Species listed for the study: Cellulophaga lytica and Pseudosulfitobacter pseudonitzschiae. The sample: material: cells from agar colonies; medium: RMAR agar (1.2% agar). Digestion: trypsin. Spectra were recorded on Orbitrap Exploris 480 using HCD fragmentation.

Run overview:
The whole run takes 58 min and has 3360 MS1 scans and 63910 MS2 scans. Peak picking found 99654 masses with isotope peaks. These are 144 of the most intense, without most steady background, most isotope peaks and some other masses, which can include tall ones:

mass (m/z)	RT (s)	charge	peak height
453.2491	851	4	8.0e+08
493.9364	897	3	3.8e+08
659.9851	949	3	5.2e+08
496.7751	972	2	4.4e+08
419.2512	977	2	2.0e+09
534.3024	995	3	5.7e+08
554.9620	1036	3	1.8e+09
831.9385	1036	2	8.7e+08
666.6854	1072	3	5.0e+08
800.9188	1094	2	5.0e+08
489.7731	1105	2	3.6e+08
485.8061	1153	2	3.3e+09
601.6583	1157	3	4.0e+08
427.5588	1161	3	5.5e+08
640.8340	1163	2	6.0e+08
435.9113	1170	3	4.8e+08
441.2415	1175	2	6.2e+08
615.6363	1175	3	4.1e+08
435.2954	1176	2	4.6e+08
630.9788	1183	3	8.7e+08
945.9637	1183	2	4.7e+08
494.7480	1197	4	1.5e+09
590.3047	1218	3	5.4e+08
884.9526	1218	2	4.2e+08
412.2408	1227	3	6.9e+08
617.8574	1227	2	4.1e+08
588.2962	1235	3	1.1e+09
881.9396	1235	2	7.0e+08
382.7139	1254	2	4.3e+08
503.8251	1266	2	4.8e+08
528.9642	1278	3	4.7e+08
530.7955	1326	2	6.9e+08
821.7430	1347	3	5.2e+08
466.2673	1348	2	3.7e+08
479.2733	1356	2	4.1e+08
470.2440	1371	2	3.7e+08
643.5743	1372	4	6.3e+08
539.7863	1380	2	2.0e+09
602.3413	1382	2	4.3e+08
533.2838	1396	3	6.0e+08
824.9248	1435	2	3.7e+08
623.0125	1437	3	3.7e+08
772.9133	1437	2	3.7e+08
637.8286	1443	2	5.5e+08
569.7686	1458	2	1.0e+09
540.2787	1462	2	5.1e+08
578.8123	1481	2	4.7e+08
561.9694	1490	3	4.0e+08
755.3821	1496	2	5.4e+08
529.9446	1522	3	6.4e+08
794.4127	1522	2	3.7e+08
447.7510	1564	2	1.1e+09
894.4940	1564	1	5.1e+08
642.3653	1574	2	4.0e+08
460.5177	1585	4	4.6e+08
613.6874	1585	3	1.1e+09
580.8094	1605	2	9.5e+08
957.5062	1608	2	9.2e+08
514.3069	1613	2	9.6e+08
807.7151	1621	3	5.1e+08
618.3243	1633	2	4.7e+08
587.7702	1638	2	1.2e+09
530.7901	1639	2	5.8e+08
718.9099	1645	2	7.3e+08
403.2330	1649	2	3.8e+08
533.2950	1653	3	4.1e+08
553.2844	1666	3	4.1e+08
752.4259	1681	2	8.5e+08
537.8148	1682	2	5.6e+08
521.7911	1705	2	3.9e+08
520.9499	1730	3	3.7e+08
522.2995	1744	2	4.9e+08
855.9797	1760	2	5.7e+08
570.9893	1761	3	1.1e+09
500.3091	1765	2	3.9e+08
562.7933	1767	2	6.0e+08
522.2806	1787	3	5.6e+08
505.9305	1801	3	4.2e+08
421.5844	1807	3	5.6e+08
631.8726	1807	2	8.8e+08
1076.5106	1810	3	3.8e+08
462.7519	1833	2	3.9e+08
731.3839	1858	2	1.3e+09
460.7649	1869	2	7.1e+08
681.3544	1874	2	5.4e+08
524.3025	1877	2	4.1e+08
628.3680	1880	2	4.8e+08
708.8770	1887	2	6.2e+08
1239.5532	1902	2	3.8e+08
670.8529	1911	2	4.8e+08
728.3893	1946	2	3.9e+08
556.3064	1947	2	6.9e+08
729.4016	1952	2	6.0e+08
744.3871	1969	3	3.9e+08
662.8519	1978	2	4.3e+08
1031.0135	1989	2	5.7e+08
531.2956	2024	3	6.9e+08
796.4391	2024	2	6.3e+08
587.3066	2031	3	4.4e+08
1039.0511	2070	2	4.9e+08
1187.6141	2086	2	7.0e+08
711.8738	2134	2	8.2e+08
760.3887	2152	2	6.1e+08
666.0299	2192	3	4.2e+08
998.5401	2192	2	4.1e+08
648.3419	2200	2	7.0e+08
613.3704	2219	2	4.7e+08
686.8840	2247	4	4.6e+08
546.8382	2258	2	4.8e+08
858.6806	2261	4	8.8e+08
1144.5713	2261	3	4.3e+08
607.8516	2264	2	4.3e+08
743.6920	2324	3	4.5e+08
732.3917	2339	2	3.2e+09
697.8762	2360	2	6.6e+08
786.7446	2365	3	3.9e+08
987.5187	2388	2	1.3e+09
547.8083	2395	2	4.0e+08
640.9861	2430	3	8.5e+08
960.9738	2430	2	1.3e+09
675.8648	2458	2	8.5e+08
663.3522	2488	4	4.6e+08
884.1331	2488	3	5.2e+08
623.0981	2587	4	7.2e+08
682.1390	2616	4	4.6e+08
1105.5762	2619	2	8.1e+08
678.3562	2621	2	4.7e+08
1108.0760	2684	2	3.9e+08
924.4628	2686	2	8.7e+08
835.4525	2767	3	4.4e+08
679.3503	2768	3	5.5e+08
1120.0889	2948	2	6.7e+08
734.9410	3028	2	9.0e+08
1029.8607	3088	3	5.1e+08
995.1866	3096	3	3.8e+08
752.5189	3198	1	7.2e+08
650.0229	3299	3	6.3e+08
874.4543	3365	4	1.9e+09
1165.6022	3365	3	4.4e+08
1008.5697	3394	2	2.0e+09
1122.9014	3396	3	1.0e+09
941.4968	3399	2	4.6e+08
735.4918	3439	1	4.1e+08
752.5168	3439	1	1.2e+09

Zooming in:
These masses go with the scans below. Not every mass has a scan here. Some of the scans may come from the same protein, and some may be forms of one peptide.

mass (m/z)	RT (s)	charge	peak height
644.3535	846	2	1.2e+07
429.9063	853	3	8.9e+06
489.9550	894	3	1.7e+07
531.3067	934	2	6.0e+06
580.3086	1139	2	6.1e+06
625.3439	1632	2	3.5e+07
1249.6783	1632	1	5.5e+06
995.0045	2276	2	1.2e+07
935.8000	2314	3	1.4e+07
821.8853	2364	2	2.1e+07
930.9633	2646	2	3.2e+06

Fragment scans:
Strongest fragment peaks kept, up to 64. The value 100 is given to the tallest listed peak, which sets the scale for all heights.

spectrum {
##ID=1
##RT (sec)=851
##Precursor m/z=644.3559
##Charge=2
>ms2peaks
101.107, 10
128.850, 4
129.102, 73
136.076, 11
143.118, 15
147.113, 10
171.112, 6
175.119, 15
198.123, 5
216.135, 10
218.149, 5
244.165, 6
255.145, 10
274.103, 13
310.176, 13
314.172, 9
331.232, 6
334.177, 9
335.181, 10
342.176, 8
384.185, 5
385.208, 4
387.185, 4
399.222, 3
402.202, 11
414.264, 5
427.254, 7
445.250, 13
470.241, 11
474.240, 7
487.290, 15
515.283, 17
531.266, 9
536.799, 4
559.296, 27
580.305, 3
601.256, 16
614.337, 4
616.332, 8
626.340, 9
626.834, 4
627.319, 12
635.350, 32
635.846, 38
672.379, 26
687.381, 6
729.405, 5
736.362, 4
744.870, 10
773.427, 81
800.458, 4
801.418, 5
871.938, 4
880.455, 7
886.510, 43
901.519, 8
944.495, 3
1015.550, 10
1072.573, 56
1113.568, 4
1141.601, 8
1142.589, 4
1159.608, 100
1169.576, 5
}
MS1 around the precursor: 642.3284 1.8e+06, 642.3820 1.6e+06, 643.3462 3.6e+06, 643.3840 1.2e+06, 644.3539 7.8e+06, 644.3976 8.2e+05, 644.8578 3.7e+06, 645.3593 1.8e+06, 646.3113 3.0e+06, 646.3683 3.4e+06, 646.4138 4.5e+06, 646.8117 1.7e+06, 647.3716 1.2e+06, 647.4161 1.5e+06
Match: KSGEITLNGAAAR, secure
Fragment annotation:
101.107  a1
175.119  y1
198.123  b2-H2O
216.135  b2
255.145  b3-H2O
274.103  int(SGE)
384.185  b4-H2O
387.185  int(SGEI)
402.202  b4
445.250  y5
487.290  a5
515.283  b5
559.296  y6
580.305  y12++
616.332  b6
635.350  precursor-H2O++
635.846  precursor-NH3++
672.379  y7
773.427  y8
886.510  y9
1015.550  y10
1072.573  y11
1141.601  y12-H2O
1142.589  y12-NH3
1159.608  y12

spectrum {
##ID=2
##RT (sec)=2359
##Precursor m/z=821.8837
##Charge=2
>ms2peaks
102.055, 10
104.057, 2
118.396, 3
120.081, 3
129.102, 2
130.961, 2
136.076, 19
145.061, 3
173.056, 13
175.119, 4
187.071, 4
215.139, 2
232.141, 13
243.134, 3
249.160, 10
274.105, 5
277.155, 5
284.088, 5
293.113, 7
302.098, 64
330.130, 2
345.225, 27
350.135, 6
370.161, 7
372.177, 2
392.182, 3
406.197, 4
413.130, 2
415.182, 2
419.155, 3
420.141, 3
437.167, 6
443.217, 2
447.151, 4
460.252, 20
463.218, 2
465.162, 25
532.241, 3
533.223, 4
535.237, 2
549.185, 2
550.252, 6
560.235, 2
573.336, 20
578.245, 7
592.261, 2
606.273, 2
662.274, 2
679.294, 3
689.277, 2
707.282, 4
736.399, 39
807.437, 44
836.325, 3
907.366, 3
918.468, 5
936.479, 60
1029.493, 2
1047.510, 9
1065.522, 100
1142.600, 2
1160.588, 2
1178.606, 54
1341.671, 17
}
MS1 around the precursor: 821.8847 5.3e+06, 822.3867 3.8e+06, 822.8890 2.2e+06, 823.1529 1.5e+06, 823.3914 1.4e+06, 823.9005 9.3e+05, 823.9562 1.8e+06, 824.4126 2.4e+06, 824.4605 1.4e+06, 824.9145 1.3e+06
Match: DGEYLEEAYLDIGR, secure
Fragment annotation:
102.055  imm E
136.076  imm Y
145.061  a2
173.056  b2
175.119  y1
187.071  int(GE)
215.139  int(LE-CO)
232.141  y2
243.134  int(LE)
249.160  int(YL-CO)
274.105  a3
277.155  int(YL)
284.088  b3-H2O
293.113  int(EY)
302.098  b3
330.130  int(EEA)
345.225  y3
350.135  int(GEY)
372.177  int(LEE)
392.182  int(YLD)
406.197  int(EYL)
437.167  a4
447.151  b4-H2O
460.252  y4
463.218  int(GEYL)
465.162  b4
535.237  int(EYLE)
550.252  a5
560.235  b5-H2O
573.336  y5
578.245  b5
679.294  a6
689.277  b6-H2O
707.282  b6
736.399  y6
807.437  y7
836.325  b7
907.366  b8
918.468  y8-H2O
936.479  y8
1047.510  y9-H2O
1065.522  y9
1160.588  y10-H2O
1178.606  y10
1341.671  y11

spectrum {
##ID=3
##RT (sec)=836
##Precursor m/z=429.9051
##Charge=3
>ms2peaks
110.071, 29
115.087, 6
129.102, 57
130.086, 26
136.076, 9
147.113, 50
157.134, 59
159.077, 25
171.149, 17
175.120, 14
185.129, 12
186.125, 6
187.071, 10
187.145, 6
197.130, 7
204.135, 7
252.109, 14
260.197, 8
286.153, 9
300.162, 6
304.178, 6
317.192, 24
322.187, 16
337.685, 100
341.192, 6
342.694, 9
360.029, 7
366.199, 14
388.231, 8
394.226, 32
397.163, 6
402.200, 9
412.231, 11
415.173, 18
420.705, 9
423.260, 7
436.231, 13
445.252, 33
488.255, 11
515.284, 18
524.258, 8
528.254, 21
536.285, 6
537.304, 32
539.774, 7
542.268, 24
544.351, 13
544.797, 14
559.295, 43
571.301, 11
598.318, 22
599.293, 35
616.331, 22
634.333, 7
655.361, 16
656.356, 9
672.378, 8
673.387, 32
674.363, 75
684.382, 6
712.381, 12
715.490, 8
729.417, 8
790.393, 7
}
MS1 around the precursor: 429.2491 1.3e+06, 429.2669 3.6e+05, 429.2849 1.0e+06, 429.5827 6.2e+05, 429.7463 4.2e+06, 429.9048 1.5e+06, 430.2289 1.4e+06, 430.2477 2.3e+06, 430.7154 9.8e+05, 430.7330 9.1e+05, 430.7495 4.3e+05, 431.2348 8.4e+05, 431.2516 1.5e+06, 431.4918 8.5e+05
Same neutral mass as scan 1, at another charge and at about the same time. The peaks in common include that scan's b4, b5, b6, y1, y5, y6 and y7.
Match: KSGEITLNGAAAR, secure
Fragment annotation:
175.120  y1
317.192  y3
388.231  y4
402.200  b4
445.252  y5
515.284  b5
542.268  y6-NH3
559.295  y6
571.301  y12-H2O++
598.318  b6-H2O
616.331  b6
655.361  y7-NH3
672.378  y7
712.381  b7-NH3
729.417  b7
Likely interfering peptide: ALHNYLK [z=2] - y1 147.113, b2 185.129, y2 260.197, b3 322.187, y3 423.260, b4 436.231, y4 537.304, b5 599.293, y5 674.363

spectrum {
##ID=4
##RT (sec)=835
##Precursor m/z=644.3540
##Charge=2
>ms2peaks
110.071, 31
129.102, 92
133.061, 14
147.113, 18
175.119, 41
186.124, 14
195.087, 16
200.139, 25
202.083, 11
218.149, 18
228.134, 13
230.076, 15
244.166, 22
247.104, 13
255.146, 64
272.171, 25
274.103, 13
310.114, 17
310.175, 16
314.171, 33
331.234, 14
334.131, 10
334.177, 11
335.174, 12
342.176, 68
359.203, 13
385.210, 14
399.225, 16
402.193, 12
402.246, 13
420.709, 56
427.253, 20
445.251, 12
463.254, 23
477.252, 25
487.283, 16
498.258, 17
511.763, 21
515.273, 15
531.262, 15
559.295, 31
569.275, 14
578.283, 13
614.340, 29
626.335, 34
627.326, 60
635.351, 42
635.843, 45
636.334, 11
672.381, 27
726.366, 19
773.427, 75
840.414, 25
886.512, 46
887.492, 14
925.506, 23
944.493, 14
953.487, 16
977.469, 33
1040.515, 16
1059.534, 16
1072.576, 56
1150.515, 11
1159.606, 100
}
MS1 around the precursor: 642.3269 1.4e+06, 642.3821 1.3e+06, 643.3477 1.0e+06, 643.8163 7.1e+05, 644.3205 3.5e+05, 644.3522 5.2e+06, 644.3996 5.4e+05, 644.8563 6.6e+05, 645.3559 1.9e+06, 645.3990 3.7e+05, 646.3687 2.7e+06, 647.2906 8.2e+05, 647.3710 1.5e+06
Same neutral mass as scan 3, in a different charge state and at about the same time. Recurring here: that scan's b4, y1, y5, y6 and y7.
Match: KSGEITLNGAAAR, secure
Fragment annotation:
175.119  y1
255.146  b3-H2O
274.103  int(SGE)
402.193  b4
445.251  y5
477.252  b10-H2O++
498.258  b5-NH3
559.295  y6
635.351  precursor-H2O++
635.843  precursor-NH3++
672.381  y7
773.427  y8
886.512  y9
1072.576  y11
1159.606  y12

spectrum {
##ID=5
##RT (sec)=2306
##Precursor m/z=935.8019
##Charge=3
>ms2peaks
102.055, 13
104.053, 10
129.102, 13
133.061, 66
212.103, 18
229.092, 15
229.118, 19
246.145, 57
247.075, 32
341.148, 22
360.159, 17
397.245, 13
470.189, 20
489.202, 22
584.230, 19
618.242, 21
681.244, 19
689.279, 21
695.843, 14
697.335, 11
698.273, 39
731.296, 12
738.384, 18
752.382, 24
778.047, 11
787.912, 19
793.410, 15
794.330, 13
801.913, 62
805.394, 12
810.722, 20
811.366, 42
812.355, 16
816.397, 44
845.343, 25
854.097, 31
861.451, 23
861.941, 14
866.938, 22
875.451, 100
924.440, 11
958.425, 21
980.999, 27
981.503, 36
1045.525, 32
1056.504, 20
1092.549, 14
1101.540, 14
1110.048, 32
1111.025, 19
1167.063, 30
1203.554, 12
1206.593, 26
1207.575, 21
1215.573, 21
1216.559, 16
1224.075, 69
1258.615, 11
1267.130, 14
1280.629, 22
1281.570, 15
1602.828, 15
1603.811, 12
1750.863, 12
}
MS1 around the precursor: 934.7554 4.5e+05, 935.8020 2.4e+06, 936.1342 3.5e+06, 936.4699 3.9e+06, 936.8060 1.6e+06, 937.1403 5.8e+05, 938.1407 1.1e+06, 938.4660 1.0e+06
Match: MDIEEAKKFNPSLVFPNEENNLLN, secure
Fragment annotation:
102.055  imm E
104.053  imm M
133.061  y1
212.103  int(NP)
229.092  int(NN)
229.118  y2-NH3
246.145  y2
247.075  b2
341.148  int(PNE)
360.159  b3
397.245  int(PSLV)
470.189  int(PNEE)
489.202  b4
584.230  int(PNEEN)
618.242  b5
689.279  b6
695.843  b12++
698.273  int(PNEENN)
752.382  b13++
793.410  b14-NH3++
801.913  b14++
866.938  b15-NH3++
875.451  b15++
980.999  b17++
981.503  b17++ iso1
1045.525  b18++
1056.504  y9
1092.549  b9
1101.540  b19-NH3++
1110.048  b19++
1167.063  b20++
1203.554  y10
1206.593  b10
1215.573  b21-NH3++
1224.075  b21++
1280.629  b22++
1602.828  b14

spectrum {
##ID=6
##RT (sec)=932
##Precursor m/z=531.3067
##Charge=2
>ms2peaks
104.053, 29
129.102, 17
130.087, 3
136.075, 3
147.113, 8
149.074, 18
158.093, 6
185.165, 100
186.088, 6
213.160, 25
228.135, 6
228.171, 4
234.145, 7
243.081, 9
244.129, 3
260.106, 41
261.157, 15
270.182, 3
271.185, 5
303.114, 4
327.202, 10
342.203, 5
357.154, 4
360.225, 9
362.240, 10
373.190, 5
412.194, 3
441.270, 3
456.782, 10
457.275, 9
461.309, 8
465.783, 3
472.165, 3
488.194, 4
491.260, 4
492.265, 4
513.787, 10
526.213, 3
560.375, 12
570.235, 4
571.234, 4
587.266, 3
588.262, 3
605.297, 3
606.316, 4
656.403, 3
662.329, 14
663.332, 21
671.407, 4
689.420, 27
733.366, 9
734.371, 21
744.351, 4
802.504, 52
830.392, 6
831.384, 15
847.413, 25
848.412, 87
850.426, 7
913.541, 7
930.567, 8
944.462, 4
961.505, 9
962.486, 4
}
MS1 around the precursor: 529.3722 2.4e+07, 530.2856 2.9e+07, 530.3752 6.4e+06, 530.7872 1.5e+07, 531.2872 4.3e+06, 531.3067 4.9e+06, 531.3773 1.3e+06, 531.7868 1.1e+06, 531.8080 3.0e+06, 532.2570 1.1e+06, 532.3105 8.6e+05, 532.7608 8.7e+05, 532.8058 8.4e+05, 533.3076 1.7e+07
Match: MQIEVVKSK, secure
Fragment annotation:
104.053  imm M
129.102  y1-H2O
130.087  y1-NH3
147.113  y1
234.145  y2
243.081  b2-NH3
260.106  b2
342.203  int(IEV)
362.240  y3
373.190  b3
441.270  int(IEVV)
456.782  y8-H2O++
457.275  y8-NH3++
461.309  y4
465.783  y8++
560.375  y5
671.407  y6-H2O
689.420  y6
802.504  y7
913.541  y8-NH3
930.567  y8
Likely interfering peptide: VINAGNMVNK [z=2] - b2 213.160, y2 261.157, b3 327.202, y3 360.225, y6 662.329, y7 733.366, y8 847.413

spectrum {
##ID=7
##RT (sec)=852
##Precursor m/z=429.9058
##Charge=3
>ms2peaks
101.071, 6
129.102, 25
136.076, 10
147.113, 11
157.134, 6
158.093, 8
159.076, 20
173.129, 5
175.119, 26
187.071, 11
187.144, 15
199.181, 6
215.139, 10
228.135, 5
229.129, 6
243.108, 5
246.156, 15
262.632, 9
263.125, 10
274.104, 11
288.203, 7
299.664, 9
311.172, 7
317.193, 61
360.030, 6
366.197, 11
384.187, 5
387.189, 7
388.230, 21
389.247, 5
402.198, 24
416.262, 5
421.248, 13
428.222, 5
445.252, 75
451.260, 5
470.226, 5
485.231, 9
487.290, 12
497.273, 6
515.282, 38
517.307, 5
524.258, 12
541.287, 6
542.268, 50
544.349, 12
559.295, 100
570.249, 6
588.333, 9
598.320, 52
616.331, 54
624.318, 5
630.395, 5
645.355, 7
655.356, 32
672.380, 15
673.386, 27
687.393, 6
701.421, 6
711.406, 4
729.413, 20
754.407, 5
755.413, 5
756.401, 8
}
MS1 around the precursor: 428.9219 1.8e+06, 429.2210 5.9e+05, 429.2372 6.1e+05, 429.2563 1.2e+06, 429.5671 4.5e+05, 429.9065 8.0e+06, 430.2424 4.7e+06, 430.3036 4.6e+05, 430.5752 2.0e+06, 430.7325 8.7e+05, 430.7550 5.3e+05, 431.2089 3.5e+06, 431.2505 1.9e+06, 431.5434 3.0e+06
The same neutral mass as scan 1, in a different charge state and at about the same time. Recurring here: that scan's b4, b5, b6, y1, y5, y6 and y7.
Match: KSGEITLNGAAAR, secure
Fragment annotation:
158.093  y1-NH3
159.076  int(GE-CO)
175.119  y1
187.071  int(GE)
187.144  int(IT-CO)
215.139  int(IT)
228.135  int(LN)
229.129  y2-NH3
243.108  int(NGA)
246.156  y2
274.104  int(SGE)
299.664  b6-H2O++
317.193  y3
384.187  b4-H2O
387.189  int(SGEI)
388.230  y4
402.198  b4
428.222  y5-NH3
445.252  y5
487.290  a5
497.273  b5-H2O
515.282  b5
542.268  y6-NH3
559.295  y6
588.333  a6
598.320  b6-H2O
616.331  b6
655.356  y7-NH3
672.380  y7
701.421  a7
711.406  b7-H2O
729.413  b7
755.413  y8-H2O
756.401  y8-NH3

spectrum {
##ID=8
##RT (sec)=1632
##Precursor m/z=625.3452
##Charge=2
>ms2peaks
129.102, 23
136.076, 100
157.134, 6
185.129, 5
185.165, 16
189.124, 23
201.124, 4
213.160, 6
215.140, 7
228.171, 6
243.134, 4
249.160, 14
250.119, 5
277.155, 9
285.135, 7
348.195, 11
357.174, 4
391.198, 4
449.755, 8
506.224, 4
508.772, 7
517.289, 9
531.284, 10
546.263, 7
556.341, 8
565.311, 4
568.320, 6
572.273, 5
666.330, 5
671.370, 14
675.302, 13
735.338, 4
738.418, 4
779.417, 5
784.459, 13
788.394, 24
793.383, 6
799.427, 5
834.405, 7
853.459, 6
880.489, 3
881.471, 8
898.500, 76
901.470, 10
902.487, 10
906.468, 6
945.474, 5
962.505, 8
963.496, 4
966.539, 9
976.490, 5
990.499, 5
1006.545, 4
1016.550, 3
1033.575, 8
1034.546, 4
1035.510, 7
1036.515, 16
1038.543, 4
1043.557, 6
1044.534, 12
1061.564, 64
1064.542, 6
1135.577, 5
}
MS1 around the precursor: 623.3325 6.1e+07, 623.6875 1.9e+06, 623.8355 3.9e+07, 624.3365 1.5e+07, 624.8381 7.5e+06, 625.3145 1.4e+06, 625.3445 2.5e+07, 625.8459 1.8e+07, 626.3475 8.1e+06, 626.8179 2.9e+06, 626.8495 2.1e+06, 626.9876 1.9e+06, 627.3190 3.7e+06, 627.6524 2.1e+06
Match: VKVTGADLNYIG, secure
Fragment annotation:
136.076  imm Y
189.124  y2
201.124  int(VT)
228.171  b2
249.160  int(YI-CO)
277.155  int(YI)
391.198  int(LNY)
449.755  b9++
506.224  int(DLNY)
531.284  b10++
556.341  b6
671.370  b7
784.459  b8
880.489  b9-H2O
881.471  b9-NH3
898.500  b9
1033.575  a10
1043.557  b10-H2O
1044.534  b10-NH3
1061.564  b10

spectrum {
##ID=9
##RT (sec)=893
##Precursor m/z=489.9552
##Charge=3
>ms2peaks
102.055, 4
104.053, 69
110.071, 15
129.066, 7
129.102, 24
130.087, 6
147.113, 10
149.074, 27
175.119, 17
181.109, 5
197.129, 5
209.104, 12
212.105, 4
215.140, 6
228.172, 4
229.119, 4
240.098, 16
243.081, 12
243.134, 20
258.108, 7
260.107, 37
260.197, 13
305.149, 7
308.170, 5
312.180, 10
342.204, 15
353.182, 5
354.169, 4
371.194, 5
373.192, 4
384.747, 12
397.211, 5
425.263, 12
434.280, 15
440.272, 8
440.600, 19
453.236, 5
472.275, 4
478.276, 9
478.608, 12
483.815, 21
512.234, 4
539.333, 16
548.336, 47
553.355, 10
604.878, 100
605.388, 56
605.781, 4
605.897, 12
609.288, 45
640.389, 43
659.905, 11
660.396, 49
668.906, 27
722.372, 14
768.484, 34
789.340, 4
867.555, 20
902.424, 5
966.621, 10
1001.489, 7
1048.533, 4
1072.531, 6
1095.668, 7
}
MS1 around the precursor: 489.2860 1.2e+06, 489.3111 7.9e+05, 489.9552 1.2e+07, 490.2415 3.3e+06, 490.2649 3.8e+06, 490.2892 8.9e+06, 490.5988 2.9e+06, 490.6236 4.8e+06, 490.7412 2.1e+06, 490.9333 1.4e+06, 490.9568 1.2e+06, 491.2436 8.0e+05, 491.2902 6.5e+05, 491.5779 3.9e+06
Relative to scan 6, this peptide measures about 406.24 Da heavier. The peaks in common include that scan's b2 and b3. Moved by the same mass: scan 6's y1 to 553.355 (y4 here), y2 to 640.389 (y5 here), y3 to 768.484 (y6 here), y4 to 867.555 (y7 here), y5 to 966.621 (y8 here).
Match: MQIEVVKSKIHR, secure
Fragment annotation:
102.055  imm E
104.053  imm M
110.071  imm H
175.119  y1
215.140  int(IE-CO)
228.172  int(VK)
229.119  int(EV)
243.081  b2-NH3
243.134  int(IE)
260.107  b2
312.180  y2
342.204  int(IEV)
373.192  b3
384.747  y6++
425.263  y3
434.280  y7++
483.815  y8++
539.333  y9-H2O++
548.336  y9++
553.355  y4
604.878  y10++
640.389  y5
659.905  y11-H2O++
660.396  y11-NH3++
668.906  y11++
768.484  y6
867.555  y7
966.621  y8
1095.668  y9
Likely interfering peptide: EQLPDYSK [z=2] - y1 147.113, b2 258.108, b3 371.194, y3 397.211, y4 512.234, y5 609.288, y6 722.372

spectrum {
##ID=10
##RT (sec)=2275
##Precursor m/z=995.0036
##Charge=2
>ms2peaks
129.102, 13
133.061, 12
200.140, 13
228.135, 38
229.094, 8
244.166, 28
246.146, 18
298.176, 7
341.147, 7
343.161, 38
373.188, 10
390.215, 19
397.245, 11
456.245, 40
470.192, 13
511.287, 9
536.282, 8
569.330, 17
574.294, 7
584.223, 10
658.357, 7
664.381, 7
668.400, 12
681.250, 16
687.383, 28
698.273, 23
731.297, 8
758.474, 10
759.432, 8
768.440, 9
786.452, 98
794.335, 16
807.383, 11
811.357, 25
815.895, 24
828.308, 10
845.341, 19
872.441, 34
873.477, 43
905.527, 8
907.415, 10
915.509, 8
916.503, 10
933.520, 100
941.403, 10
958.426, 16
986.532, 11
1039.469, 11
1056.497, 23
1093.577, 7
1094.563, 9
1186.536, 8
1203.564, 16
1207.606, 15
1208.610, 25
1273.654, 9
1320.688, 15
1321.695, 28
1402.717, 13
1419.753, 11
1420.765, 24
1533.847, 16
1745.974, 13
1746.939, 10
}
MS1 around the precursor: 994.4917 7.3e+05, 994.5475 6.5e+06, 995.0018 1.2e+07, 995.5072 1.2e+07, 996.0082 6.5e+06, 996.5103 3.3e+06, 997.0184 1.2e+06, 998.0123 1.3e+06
Against scan 5, the neutral mass is about 816.39 Da lighter. Recurring here: that scan's y1, y2, y9 and y10. Moved by the same mass, divided by the ion's charge: that scan's b14 to 786.452 (b7 here), b21++ to 815.895 (b14++ here), b22++ to 872.441 (b15++ here).
Match: KFNPSLVFPNEENNLLN, probable
Fragment annotation:
133.061  y1
229.094  int(NN)
246.146  y2
298.176  int(PSL)
341.147  int(PNE)
373.188  b3-NH3
390.215  b3
397.245  int(PSLV)
456.245  y4-NH3
470.192  int(PNEE)
574.294  b5
687.383  b6
698.273  int(PNEENN)
768.440  b7-H2O
786.452  b7
807.383  b14-NH3++
815.895  b14++
872.441  b15++
905.527  a8
915.509  b8-H2O
916.503  b8-NH3
933.520  b8
1039.469  y9-NH3
1056.497  y9
1186.536  y10-NH3
1203.564  y10
1273.654  b11
Likely interfering peptide: NLDIIVLNSLNDKGAGFGK [z=2] - b2 228.135, b3 343.161, y6 536.282, b5 569.330, y7 664.381, b6 668.400, y12 1207.606, y13 1320.688, y14 1419.753

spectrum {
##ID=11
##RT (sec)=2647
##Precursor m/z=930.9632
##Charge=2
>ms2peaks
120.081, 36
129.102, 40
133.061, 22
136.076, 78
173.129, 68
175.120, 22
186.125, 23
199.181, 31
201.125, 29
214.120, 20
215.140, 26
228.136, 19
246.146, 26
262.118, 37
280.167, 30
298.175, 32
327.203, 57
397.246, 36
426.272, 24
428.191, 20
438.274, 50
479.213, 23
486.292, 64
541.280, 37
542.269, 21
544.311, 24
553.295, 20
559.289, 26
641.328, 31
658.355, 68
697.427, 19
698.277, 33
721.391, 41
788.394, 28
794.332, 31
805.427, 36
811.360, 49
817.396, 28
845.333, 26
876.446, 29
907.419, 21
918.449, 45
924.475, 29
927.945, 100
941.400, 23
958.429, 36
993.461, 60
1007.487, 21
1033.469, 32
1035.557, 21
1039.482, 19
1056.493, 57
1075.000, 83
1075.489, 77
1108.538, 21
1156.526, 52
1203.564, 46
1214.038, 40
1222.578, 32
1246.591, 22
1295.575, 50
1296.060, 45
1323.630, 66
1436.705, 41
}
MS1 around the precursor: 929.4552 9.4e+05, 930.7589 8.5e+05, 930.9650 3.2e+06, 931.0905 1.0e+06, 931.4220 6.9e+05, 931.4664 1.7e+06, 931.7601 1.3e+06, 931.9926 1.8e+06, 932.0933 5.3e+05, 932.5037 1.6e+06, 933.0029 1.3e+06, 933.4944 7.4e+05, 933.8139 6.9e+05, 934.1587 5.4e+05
Compared with scan 10, this peptide measures about 128.08 Da lighter. Recurring here: that scan's y1, y2, y9 and y10. Shifted by that mass: scan 10's b6 to 559.289 (b5 here), b7 to 658.355 (b6 here), b8 to 805.427 (b7 here).
Match: FNPSLVFPNEENNLLN, probable
Fragment annotation:
120.081  imm F
133.061  y1
228.136  y2-H2O
246.146  y2
262.118  b2
280.167  int(PSL-H2O)
298.175  int(PSL)
397.246  int(PSLV)
428.191  b4-H2O
541.280  b5-H2O
542.269  b5-NH3
544.311  int(PSLVF)
559.289  b5
641.328  b6-NH3
658.355  b6
698.277  int(PNEENN)
788.394  b7-NH3
805.427  b7
1039.482  y9-NH3
1056.493  y9
1203.564  y10
Likely interfering peptide: LVNVLTNTMGDAFPELK [z=2] - b3 327.203, b4 426.272, y4 486.292, y8 876.446, y9 1007.487, y10 1108.538, y11 1222.578, y12 1323.630, y13 1436.705

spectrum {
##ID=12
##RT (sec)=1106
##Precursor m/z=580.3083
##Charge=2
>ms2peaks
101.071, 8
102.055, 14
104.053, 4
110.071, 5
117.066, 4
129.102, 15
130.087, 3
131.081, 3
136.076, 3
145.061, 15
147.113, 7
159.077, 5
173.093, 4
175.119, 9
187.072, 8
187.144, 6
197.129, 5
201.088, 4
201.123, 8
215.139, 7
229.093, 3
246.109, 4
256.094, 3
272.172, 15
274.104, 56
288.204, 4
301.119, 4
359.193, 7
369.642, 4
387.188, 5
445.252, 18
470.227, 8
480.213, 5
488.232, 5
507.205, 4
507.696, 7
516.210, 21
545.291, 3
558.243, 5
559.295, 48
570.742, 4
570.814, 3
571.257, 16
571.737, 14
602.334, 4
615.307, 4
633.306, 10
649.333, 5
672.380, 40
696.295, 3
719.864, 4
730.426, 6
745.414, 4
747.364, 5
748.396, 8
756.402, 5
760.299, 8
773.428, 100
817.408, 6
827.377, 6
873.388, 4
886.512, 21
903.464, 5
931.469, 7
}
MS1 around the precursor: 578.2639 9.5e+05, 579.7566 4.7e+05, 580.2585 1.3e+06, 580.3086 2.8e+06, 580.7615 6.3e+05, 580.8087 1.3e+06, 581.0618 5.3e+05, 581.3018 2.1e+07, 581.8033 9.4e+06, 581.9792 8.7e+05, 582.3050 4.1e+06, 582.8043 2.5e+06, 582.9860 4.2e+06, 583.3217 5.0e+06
Compared with scan 4, this peptide measures about 128.09 Da lighter. Shared peaks include that scan's y1, y5, y6, y7, y8 and y9. Shifted by that mass: that scan's b4 to 274.104 (b3 here).
Match: SGEITLNGAAAR, secure
Fragment annotation:
102.055  imm E
117.066  a2
145.061  b2
159.077  int(GE-CO)
175.119  y1
187.072  int(GE)
187.144  int(IT-CO)
197.129  int(IT-H2O)
215.139  int(IT)
246.109  a3
256.094  b3-H2O
274.104  b3
359.193  a4
387.188  b4
445.252  y5
470.227  b5-H2O
488.232  b5
559.295  y6
672.380  y7
756.402  y8-NH3
773.428  y8
886.512  y9

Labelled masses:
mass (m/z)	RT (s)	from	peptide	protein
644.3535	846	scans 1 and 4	KSGEITLNGAAAR	panD
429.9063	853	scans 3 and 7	KSGEITLNGAAAR	panD
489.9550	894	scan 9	MQIEVVKSKIHR	panD
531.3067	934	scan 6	MQIEVVKSK	panD
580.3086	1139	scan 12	SGEITLNGAAAR	panD
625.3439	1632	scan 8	VKVTGADLNYIG	panD
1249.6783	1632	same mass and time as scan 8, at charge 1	VKVTGADLNYIG	panD
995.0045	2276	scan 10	KFNPSLVFPNEENNLLN	panD
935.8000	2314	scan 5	MDIEEAKKFNPSLVFPNEENNLLN	panD
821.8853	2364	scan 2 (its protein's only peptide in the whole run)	DGEYLEEAYLDIGR	Membrane protein involved in aromatic hydrocarbon degradation (F0RGD4) (rests on one peptide)
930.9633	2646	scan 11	FNPSLVFPNEENNLLN	panD

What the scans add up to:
- Scans 1, 3, 4, 5, 6, 7, 8, 9, 10, 11 and 12: 8 peptides of Aspartate 1-decarboxylase (panD, F0RES6). These scans cover residues 1-24, 65-77 and 93-116 of its 116 residues.